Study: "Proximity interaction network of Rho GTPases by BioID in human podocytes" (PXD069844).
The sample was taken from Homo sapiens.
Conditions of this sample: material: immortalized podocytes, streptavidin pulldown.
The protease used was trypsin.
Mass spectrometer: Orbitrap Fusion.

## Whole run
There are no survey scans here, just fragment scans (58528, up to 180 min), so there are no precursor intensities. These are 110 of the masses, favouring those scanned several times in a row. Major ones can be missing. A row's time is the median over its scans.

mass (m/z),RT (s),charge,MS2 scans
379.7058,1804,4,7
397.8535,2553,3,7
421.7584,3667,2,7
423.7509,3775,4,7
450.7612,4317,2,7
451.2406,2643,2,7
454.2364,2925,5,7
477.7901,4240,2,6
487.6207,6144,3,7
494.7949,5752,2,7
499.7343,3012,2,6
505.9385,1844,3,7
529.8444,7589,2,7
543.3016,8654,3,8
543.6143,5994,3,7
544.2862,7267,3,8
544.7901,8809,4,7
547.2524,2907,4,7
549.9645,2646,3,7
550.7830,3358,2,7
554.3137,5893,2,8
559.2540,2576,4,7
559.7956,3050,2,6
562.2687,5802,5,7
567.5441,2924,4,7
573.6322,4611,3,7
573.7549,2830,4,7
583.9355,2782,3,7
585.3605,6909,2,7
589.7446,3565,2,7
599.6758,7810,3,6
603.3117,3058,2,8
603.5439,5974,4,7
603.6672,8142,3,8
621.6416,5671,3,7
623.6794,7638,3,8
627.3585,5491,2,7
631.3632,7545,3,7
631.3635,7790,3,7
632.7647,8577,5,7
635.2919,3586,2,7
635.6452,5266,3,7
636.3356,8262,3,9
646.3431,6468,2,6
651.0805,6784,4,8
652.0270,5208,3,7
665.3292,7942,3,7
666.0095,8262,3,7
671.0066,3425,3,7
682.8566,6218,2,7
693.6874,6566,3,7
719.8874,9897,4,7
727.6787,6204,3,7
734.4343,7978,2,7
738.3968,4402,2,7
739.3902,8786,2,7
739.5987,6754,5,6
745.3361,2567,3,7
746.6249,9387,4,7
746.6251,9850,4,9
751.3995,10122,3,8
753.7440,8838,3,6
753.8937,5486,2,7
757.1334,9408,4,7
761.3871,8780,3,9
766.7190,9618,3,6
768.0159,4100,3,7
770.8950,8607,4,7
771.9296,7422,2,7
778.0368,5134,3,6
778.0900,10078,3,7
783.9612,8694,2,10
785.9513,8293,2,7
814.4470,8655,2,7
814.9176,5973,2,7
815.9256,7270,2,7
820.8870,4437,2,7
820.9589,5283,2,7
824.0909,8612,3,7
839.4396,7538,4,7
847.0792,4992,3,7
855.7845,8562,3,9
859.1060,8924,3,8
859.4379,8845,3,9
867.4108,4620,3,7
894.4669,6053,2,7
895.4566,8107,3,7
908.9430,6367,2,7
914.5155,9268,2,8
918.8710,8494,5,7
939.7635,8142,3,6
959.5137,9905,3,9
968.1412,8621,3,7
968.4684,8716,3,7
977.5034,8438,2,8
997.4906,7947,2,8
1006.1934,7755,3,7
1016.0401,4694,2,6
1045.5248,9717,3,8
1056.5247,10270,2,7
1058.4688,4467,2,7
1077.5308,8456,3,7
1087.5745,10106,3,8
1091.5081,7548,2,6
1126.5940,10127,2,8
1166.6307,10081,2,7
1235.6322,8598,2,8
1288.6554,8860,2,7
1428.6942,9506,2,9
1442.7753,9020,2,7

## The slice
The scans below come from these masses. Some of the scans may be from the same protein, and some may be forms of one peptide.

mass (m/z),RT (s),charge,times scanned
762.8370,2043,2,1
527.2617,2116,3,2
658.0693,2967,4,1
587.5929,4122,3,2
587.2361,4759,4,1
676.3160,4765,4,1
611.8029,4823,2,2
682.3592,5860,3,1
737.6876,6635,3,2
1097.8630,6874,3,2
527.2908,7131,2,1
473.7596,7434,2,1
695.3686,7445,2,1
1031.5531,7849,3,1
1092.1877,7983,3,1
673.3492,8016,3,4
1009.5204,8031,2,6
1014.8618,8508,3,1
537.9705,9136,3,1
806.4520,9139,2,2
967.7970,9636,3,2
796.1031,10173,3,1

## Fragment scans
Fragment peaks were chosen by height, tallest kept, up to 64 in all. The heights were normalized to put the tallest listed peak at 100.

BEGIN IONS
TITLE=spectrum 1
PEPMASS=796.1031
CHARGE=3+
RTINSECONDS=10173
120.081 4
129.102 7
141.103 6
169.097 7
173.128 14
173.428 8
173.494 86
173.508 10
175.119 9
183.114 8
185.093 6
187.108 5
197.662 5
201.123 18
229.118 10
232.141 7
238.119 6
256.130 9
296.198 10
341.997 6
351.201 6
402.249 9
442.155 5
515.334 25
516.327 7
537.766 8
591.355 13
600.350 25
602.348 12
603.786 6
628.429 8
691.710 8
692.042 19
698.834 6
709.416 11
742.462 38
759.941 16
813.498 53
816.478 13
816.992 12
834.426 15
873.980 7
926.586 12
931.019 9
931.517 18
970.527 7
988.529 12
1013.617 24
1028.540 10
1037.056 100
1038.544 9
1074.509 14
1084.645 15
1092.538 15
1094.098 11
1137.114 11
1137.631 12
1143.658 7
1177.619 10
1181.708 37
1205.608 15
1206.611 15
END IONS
Fragment assignments: nothing assigned
First choice: no peptide assigned

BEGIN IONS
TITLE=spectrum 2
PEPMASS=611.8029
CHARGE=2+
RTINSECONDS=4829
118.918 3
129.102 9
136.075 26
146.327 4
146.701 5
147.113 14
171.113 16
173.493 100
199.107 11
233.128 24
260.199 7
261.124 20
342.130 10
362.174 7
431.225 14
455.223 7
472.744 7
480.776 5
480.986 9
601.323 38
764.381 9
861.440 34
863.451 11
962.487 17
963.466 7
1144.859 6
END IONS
Fragment assignments: 147.113 y1 +K, 260.199 y2 +L, 601.323 y5 +PED, 764.381 y6 +Y, 861.440 y7 +P, 431.225 y7++, 962.487 y8 +T, 261.124 b2 +YP, 362.174 b3 +T, 129.102 y1-H2O, 472.744 y8-H2O++, 233.128 a2, 171.113 int. PT-CO, 199.107 int. PT, 342.130 int. PED, 136.075 imm(Y)
First choice: YPTPYPEDLK (possible, 50%); alternatively YPTPYPDELK (possible, 40%)
The evidence is split between these peptides.

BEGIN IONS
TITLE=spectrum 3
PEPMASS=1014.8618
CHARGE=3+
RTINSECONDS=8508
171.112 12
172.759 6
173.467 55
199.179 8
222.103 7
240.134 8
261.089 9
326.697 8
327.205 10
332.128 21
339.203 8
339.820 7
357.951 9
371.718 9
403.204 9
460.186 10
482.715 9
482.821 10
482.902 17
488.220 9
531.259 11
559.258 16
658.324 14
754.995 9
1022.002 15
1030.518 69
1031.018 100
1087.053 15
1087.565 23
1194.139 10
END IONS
Fragment assignments: 1030.518 y19++, 1087.053 y20++ +I, 171.112 b2 +VA, 332.128 b3 +C(+58.01), 559.258 b5 +VQ, 658.324 b6 +V, 1022.002 y19-NH3++, 531.259 a5, 327.205 int. VQV, 460.186 int. AC(+58.01)VQ, 488.220 int. C(+58.01)VQV, 1031.018 y19++ M+1
First choice: VAC(+58.01)VQVVIIPC(+58.01)GITNALSEEDKEALIAK (possible, 60%); alternatively other (possible, 40%)

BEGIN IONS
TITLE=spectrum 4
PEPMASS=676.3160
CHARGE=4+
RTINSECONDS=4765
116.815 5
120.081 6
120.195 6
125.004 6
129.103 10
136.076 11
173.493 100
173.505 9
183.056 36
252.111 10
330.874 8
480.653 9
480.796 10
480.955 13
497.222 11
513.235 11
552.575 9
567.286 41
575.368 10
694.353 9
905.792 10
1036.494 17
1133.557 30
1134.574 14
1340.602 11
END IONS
Fragment assignments: nothing assigned
First choice: unknown

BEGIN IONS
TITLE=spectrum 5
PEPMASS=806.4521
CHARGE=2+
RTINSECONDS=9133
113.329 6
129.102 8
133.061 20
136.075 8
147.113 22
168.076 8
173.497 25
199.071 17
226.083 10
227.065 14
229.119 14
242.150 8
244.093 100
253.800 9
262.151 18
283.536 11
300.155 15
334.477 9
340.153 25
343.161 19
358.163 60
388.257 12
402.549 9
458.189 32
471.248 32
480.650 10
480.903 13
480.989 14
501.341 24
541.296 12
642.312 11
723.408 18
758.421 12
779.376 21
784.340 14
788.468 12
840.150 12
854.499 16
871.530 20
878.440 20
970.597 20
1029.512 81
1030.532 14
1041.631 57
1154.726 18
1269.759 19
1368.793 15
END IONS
Fragment assignments: 147.113 y1 +K, 388.257 y3 +QL, 501.341 y4 +L, 871.530 y7 +QEL, 970.597 y8 +V, 1041.631 y9 +A, 1154.726 y10 +I, 1269.759 y11 +D, 244.093 b2 +DQ, 343.161 b3 +V, 458.189 b4 +D, 642.312 b6 +IA, 129.102 y1-H2O, 854.499 y7-NH3, 226.083 b2-H2O, 227.065 b2-NH3, 229.119 int. DI, 242.150 int. LQ, 300.155 int. DIA
First choice: DQVDIAVQELLQLK (confident, 99%)

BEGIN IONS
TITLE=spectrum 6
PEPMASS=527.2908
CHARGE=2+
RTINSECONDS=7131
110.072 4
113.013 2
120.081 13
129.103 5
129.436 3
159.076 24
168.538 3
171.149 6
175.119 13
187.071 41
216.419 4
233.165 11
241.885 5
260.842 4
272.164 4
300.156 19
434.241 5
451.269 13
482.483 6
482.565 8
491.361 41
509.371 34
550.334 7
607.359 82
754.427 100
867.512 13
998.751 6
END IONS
Fragment assignments: 175.119 y1 +R, 451.269 y3 +YI, 550.334 y4 +V, 607.359 y5 +G, 754.427 y6 +F, 867.512 y7 +L, 187.071 b2 +DA, 300.156 b3 +L, 434.241 y3-NH3, 159.076 a2, 272.164 a3, 120.081 imm(F)
First choice: DALFGVYIR (confident, 99%)

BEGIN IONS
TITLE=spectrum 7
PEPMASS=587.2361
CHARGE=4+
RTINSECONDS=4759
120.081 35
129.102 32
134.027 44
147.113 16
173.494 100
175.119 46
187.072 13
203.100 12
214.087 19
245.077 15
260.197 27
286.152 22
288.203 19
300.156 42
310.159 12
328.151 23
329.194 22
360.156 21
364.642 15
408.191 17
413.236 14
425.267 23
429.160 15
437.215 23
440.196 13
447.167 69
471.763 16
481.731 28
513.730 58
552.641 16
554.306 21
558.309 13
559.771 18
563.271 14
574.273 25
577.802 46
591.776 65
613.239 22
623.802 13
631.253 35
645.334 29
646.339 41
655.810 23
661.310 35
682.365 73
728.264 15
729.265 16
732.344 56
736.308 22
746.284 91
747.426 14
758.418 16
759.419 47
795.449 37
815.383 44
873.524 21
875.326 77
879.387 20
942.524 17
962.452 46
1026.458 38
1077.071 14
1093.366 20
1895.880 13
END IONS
Fragment assignments: 175.119 y1 +R, 437.215 y3 +FD, 574.273 y4 +H, 661.310 y5 +S, 732.344 y6 +A, 879.387 y7 +M(+15.99), 440.196 y7++, 1026.458 y8 +F, 513.730 y8++, 563.271 y9++ +V, 591.776 y10++ +G, 655.810 y12++ +GA, 736.308 y13++ +C(+58.01), 286.152 b2 +RE, 447.167 b3 +C(+58.01), 631.253 b5 +PS, 746.284 b6 +D, 875.326 b7 +E, 1093.366 b9 +C(+58.01)G, 815.383 y7-CH4SO, 962.452 y8-CH4SO, 481.731 y8-CH4SO++, 623.802 y12-CH4SO++, 429.160 b3-H2O, 613.239 b5-H2O, 728.264 b6-H2O, 729.265 b6-NH3, 364.642 b6-H2O++, 245.077 int. DE, 120.081 imm(F)
First choice: REC(+58.01)PSDEC(+58.01)GAGVFM(+15.99)ASHFDR (confident, 99%)
Probably mixed in: ADLLLSTQPGR [z=2] - 187.072 b2, 300.156 b3, 329.194 y3, 645.334 y6, 758.418 y7

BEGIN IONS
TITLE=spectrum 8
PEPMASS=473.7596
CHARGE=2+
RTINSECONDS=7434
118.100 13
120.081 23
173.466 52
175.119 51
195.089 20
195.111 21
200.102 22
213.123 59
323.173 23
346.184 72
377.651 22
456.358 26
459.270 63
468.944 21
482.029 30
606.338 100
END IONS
Fragment assignments: nothing assigned
First choice: unassigned

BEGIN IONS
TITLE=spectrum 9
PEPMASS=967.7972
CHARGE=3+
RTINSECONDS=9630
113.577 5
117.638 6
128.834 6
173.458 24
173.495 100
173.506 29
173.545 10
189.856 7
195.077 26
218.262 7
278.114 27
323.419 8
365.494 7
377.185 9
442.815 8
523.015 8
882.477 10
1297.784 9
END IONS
Fragment assignments: 882.477 y8, 278.114 b2 +YN, 377.185 b3 +V
First choice: YNVYPTYDFAC(+58.01)PIVDSIEGVTHALR (possible, 60%); alternatively other (possible, 40%)

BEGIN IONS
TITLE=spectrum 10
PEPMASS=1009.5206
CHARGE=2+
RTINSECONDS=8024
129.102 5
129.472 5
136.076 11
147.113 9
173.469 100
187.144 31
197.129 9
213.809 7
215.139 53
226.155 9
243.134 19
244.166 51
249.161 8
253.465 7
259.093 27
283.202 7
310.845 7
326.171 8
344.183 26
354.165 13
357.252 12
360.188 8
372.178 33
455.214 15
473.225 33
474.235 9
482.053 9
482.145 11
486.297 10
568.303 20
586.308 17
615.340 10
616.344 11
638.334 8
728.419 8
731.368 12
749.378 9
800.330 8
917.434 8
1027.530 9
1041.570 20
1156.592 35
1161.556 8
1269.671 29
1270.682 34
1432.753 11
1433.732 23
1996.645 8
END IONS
Fragment assignments: 147.113 y1 +K, 244.166 y2 +P, 357.252 y3 +L, 486.297 y4 +E, 615.340 y5 +E, 728.419 y6 +I, 1041.570 y9 +ANQ, 1156.592 y10 +D, 1269.671 y11 +L, 1432.753 y12 +Y, 215.139 b2 +TL, 344.183 b3 +E, 473.225 b4 +E, 586.308 b5 +L, 749.378 b6 +Y, 129.102 y1-H2O, 226.155 y2-H2O, 197.129 b2-H2O, 326.171 b3-H2O, 455.214 b4-H2O, 568.303 b5-H2O, 731.368 b6-H2O, 187.144 a2, 243.134 int. LE, 259.093 int. EE, 354.165 int. LEE-H2O, 372.178 int. LEE, 136.076 imm(Y), 1270.682 y11 M+1
First choice: TLEELYLDANQIEELPK (confident, 99%)

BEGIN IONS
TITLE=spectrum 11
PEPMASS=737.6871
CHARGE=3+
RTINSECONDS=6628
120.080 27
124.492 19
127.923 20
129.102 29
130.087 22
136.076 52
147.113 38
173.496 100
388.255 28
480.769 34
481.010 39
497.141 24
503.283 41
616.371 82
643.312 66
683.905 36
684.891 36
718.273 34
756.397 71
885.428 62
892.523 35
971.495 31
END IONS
Fragment assignments: 147.113 y1 +K, 388.255 y3 +LQ, 503.283 y4 +D, 616.371 y5 +L, 892.523 y7 +YI, 643.312 b5, 756.397 b6 +L, 885.428 b7 +E, 129.102 y1-H2O, 130.087 y1-NH3, 136.076 imm(Y)
First choice: ERDLELEM(+15.99)GDDYILDLQK (probable, 90%)

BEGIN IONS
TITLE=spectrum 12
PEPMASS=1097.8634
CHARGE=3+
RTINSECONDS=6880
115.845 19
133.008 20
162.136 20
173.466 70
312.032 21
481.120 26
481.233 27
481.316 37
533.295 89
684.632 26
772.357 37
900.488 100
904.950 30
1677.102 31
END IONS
Fragment assignments: 533.295 y5, 900.488 y9, 904.950 y17++, 772.357 b7
First choice: QQDATVEPETEVVGPELPDDLEPQAAPTSTK (possible, 60%); alternatively other (possible, 40%)

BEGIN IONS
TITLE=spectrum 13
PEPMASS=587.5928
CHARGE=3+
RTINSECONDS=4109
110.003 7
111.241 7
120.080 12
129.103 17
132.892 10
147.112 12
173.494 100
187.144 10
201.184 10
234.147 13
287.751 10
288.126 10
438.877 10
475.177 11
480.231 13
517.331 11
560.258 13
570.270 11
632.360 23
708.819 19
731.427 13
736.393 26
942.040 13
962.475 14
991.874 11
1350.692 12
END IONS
Fragment assignments: 147.112 y1 +K, 234.147 y2 +S, 517.331 y5 +LGI, 632.360 y6 +D, 731.427 y7 +V, 129.103 y1-H2O
First choice: TEPHDSDC(+58.01)SVDLGISK (probable, 90%)

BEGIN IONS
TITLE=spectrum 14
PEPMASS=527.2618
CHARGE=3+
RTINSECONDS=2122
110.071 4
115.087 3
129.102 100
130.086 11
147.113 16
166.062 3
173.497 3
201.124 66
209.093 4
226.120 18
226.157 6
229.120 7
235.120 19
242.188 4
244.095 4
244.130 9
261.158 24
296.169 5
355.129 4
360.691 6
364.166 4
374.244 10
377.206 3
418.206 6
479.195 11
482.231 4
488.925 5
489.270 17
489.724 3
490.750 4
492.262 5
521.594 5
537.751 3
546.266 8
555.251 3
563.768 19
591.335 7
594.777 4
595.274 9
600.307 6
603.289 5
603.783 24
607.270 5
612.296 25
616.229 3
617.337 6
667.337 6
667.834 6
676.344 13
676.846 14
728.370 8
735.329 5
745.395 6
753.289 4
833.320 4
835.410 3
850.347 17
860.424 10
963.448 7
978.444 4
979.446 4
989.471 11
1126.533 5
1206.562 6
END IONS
Fragment assignments: 147.113 y1 +K, 261.158 y2 +N, 374.244 y3 +I, 489.270 y4 +D, 617.337 y5 +Q, 745.395 y6 +Q, 860.424 y7 +D, 989.471 y8 +E, 1126.533 y9 +H, 563.768 y9++, 612.296 y10++ +P, 676.344 y11++ +K, 488.925 y12+++ +L, 229.120 b2 +DL, 591.335 b5 +KPH, 296.169 b5++, 360.691 b6++ +E, 835.410 b7 +D, 418.206 b7++, 963.448 b8 +Q, 482.231 b8++, 546.266 b9++ +Q, 1206.562 b10 +D, 603.783 b10++, 129.102 y1-H2O, 130.086 y1-NH3, 244.130 y2-NH3, 600.307 y5-NH3, 728.370 y6-NH3, 555.251 y9-NH3++, 603.289 y10-H2O++, 667.337 y11-H2O++, 667.834 y11-NH3++, 537.751 b9-NH3++, 594.777 b10-H2O++, 595.274 b10-NH3++, 201.124 a2, 521.594 precursor-NH3+++, 226.157 int. KP, 235.120 int. PH, 242.188 int. LK, 244.095 int. DQ, 364.166 int. PHE, 479.195 int. PHED, 492.262 int. KPHE, 110.071 imm(H), 676.846 y11++ M+1
First choice: DLKPHEDQQDINK (confident, 99%)

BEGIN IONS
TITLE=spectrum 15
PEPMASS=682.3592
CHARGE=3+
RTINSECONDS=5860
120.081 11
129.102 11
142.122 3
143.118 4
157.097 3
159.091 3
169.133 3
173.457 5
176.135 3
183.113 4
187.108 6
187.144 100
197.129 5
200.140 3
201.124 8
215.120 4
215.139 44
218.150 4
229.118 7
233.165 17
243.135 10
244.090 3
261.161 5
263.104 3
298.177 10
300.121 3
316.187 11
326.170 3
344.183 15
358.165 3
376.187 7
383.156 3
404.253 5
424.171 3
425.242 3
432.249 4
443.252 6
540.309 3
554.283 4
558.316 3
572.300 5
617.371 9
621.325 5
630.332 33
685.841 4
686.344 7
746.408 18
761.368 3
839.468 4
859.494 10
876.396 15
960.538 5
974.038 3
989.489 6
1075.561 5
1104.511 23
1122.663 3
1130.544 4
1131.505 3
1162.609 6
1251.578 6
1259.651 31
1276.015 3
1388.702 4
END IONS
Fragment assignments: 218.150 y2 +AK, 404.253 y3 +K(+58.01), 617.371 y5 +NV, 746.408 y6 +E, 859.494 y7 +I, 960.538 y8 +T, 1075.561 y9 +D, 1162.609 y10 +S, 1259.651 y11 +P, 630.332 y11++, 1388.702 y12 +E, 215.139 b2 +TI, 316.187 b3 +T, 558.316 b5 +LE, 129.102 y1-H2O, 200.140 y2-H2O, 201.124 y2-NH3, 621.325 y11-H2O++, 685.841 y12-H2O++, 686.344 y12-NH3++, 197.129 b2-H2O, 298.177 b3-H2O, 540.309 b5-H2O, 187.144 a2, 229.118 int. EV, 243.135 int. LE, 300.121 int. PSD, 326.170 int. VEP, 344.183 int. TLE, 358.165 int. EVE, 443.252 int. TLEV
First choice: TITLEVEPSDTIENVK(+58.01)AK (likely, 75%); alternatively other (unlikely, 25%)

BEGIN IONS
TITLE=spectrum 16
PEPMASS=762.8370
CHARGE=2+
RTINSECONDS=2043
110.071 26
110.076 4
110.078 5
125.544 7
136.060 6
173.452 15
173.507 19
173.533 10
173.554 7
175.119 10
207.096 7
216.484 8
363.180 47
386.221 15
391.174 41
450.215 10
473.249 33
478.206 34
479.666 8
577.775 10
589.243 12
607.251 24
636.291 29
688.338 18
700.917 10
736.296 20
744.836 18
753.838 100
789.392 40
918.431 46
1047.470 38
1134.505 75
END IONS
Fragment assignments: 175.119 y1 +R, 386.221 y3 +PN, 473.249 y4 +S, 688.338 y6 +SQ, 789.392 y7 +T, 918.431 y8 +E, 1047.470 y9 +E, 1134.505 y10 +S, 636.291 y11++ +H, 391.174 b4, 478.206 b5 +S, 607.251 b6 +E, 736.296 b7 +E, 589.243 b6-H2O, 363.180 a4, 450.215 a5, 753.838 precursor-H2O++, 110.071 imm(H)
First choice: VN(-17.03)GHSEETSQSPNR (likely, 70%); alternatively other (unlikely, 30%)

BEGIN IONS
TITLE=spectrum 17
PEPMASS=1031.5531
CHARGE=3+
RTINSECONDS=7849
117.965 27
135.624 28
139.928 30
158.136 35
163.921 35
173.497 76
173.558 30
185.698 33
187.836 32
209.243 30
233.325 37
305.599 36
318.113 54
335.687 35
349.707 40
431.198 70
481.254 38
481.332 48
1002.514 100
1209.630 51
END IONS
Fragment assignments: 1002.514 y9, 318.113 b2 +(+42.01)-M(+15.99)Q, 431.198 b3 +I
First choice: (+42.01)-M(+15.99)QIFVKTLTGKTITLEVEPSDTIENVK (possible, 60%); alternatively other (possible, 40%)

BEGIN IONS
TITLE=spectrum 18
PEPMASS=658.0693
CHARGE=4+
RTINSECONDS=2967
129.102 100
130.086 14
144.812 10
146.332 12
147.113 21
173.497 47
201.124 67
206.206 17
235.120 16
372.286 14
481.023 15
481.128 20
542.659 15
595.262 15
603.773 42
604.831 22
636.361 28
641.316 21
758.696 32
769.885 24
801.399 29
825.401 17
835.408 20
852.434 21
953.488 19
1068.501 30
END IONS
Compared with scan 14, the neutral mass is about 1049.48 Da heavier. Recurring here: scan 14's b7, b10++ and y1.
Fragment assignments: 147.113 y1 +K, 636.361 y6, 852.434 y8 +SE, 953.488 y9 +T, 1068.501 y10 +D, 769.885 y14++, 835.408 b7, 603.773 b10++ +QQD, 129.102 y1-H2O, 130.086 y1-NH3, 825.401 y15-NH3++, 595.262 b10-NH3++, 201.124 a2, 235.120 int. PH
First choice: DLKPHEDQQDINKDTSESTTTVK (probable, 90%)

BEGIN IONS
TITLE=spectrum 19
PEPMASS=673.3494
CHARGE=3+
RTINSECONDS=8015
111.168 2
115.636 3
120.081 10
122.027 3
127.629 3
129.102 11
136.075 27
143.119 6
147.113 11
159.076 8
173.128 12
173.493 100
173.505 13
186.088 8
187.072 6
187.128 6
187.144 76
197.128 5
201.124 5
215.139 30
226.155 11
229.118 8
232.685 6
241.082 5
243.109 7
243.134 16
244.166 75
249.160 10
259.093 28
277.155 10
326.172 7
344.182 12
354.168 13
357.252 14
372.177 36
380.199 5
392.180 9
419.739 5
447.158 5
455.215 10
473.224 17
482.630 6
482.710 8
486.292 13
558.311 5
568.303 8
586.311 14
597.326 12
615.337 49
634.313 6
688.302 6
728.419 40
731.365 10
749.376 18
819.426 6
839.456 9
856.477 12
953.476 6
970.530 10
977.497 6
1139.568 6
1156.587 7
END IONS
Same neutral mass as scan 10, in a different charge state and at about the same time. The peaks in common include that scan's b6, y1, y2, y3, y4, y5, y6 and y10.
Fragment assignments: 147.113 y1 +K, 244.166 y2 +P, 357.252 y3 +L, 486.292 y4 +E, 615.337 y5 +E, 728.419 y6 +I, 856.477 y7 +Q, 970.530 y8 +N, 1156.587 y10 +DA, 215.139 b2 +TL, 344.182 b3 +E, 473.224 b4 +E, 586.311 b5 +L, 749.376 b6 +Y, 977.497 b8 +LD, 129.102 y1-H2O, 226.155 y2-H2O, 597.326 y5-H2O, 839.456 y7-NH3, 419.739 y7-H2O++, 1139.568 y10-NH3, 197.128 b2-H2O, 326.172 b3-H2O, 455.215 b4-H2O, 568.303 b5-H2O, 731.365 b6-H2O, 187.144 a2, 558.311 a5, 159.076 int. DA-CO, 186.088 int. AN, 187.072 int. DA, 201.124 int. LD-CO, 229.118 int. LD, 241.082 int. EE-H2O, 243.109 int. NQ, 243.134 int. LE, 249.160 int. LY-CO, 259.093 int. EE, 277.155 int. LY, 354.168 int. LEE-H2O, 372.177 int. LEE, 392.180 int. YLD, 136.075 imm(Y)
First choice: TLEELYLDANQIEELPK (confident, 99%)

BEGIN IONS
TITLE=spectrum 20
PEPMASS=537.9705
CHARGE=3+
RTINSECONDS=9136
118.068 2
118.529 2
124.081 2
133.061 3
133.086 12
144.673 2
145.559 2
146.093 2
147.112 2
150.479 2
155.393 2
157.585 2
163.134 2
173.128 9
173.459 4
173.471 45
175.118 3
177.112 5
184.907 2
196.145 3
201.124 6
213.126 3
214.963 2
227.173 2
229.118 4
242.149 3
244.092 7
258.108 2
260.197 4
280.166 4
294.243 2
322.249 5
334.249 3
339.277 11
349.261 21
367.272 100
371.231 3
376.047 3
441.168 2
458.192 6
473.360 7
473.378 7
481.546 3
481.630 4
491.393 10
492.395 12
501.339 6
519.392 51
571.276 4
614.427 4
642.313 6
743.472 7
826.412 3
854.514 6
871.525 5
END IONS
Same neutral mass as scan 5, in a different charge state and at about the same time. Recurring here: scan 5's b2, b4, b6, y1, y4 and y7.
Fragment assignments: 147.112 y1 +K, 260.197 y2 +L, 501.339 y4 +LQ, 614.427 y5 +L, 743.472 y6 +E, 871.525 y7 +Q, 244.092 b2 +DQ, 458.192 b4 +VD, 571.276 b5 +I, 642.313 b6 +A, 371.231 y3-NH3, 854.514 y7-NH3, 441.168 b4-NH3
First choice: DQVDIAVQELLQLK (probable, 90%)

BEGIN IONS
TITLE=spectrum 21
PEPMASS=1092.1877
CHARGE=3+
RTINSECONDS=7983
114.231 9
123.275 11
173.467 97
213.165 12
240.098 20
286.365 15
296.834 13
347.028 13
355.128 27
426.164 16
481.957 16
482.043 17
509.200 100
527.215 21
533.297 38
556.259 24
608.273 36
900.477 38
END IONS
Fragment assignments: 533.297 y5, 900.477 y9, 240.098 b2 +(-17.03)-QQ, 355.128 b3 +D, 426.164 b4 +A, 527.215 b5 +T, 509.200 b5-H2O, 608.273 b6-H2O
First choice: (-17.03)-QQDATVEPETEVVGPELPDDLEPQAAPTSTK (possible, 60%); alternatively other (possible, 40%)

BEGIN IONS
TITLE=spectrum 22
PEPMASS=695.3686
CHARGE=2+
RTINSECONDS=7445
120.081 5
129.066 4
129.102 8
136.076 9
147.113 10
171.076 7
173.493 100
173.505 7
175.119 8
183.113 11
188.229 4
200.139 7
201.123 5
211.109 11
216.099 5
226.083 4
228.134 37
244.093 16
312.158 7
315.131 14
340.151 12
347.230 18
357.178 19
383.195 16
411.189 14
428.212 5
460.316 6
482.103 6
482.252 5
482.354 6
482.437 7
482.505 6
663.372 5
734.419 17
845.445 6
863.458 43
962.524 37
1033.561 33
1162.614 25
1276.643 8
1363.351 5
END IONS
Fragment assignments: 147.113 y1 +K, 347.230 y3 +SL, 460.316 y4 +L, 734.419 y6 +C(+58.01)L, 863.458 y7 +E, 962.524 y8 +V, 1033.561 y9 +A, 1162.614 y10 +E, 1276.643 y11 +N, 228.134 b2 +IN, 357.178 b3 +E, 428.212 b4 +A, 129.102 y1-H2O, 845.445 y7-H2O, 211.109 b2-NH3, 340.151 b3-NH3, 411.189 b4-NH3, 200.139 a2, 183.113 int. LS-H2O, 201.123 int. LS, 216.099 int. NE-CO, 226.083 int. NE-H2O, 244.093 int. NE, 315.131 int. NEA
First choice: INEAVEC(+58.01)LLSLK (confident, 99%)

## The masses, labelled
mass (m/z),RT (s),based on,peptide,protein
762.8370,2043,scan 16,VN(-17.03)GHSEETSQSPNR (uncertain),"ERBIN, if the peptide is right"
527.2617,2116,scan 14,DLKPHEDQQDINK,ERBIN
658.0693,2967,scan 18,DLKPHEDQQDINKDTSESTTTVK,a variant or close relative of ERBIN
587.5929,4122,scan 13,TEPHDSDC(+58.01)SVDLGISK,ERBIN
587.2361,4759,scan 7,REC(+58.01)PSDEC(+58.01)GAGVFM(+15.99)ASHFDR,RPS27A
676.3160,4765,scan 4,unknown,-
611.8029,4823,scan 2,YPTPYPEDLK (uncertain),-
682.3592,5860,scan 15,TITLEVEPSDTIENVK(+58.01)AK (uncertain),"RPS27A (or a close relative), if the peptide is right"
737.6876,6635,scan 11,ERDLELEM(+15.99)GDDYILDLQK,GTPBP4
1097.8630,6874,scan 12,QQDATVEPETEVVGPELPDDLEPQAAPTSTK (uncertain),"POLR1G, if the peptide is right"
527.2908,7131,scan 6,DALFGVYIR,TENM2
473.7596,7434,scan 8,unknown,-
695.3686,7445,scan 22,INEAVEC(+58.01)LLSLK,EPRS1
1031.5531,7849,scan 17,(+42.01)-M(+15.99)QIFVKTLTGKTITLEVEPSDTIENVK (uncertain),"RPS27A (or a close relative), if the peptide is right"
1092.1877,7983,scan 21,(-17.03)-QQDATVEPETEVVGPELPDDLEPQAAPTSTK (uncertain),"POLR1G, if the peptide is right"
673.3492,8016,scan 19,TLEELYLDANQIEELPK,ERBIN (or a close relative)
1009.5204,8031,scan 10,TLEELYLDANQIEELPK,ERBIN (or a close relative)
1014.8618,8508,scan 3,VAC(+58.01)VQVVIIPC(+58.01)GITNALSEEDKEALIAK (uncertain),"EPRS1, if the peptide is right"
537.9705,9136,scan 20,DQVDIAVQELLQLK,EPRS1
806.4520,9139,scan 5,DQVDIAVQELLQLK,EPRS1
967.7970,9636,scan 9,YNVYPTYDFAC(+58.01)PIVDSIEGVTHALR (uncertain),"EPRS1, if the peptide is right"
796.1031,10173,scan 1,unknown,-

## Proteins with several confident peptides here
- Scans 5, 20 and 22: 2 peptides of Bifunctional glutamate/proline--tRNA ligase (EPRS1, P07814). These scans cover residues 850-861 and 926-939 of its 1512 residues. Scans 3 and 9 may belong here too.
- Scans 10, 13, 14, 18 and 19: 4 peptides of Erbin (ERBIN, Q96RT1) or of its close relatives. Scan 16 may belong here too.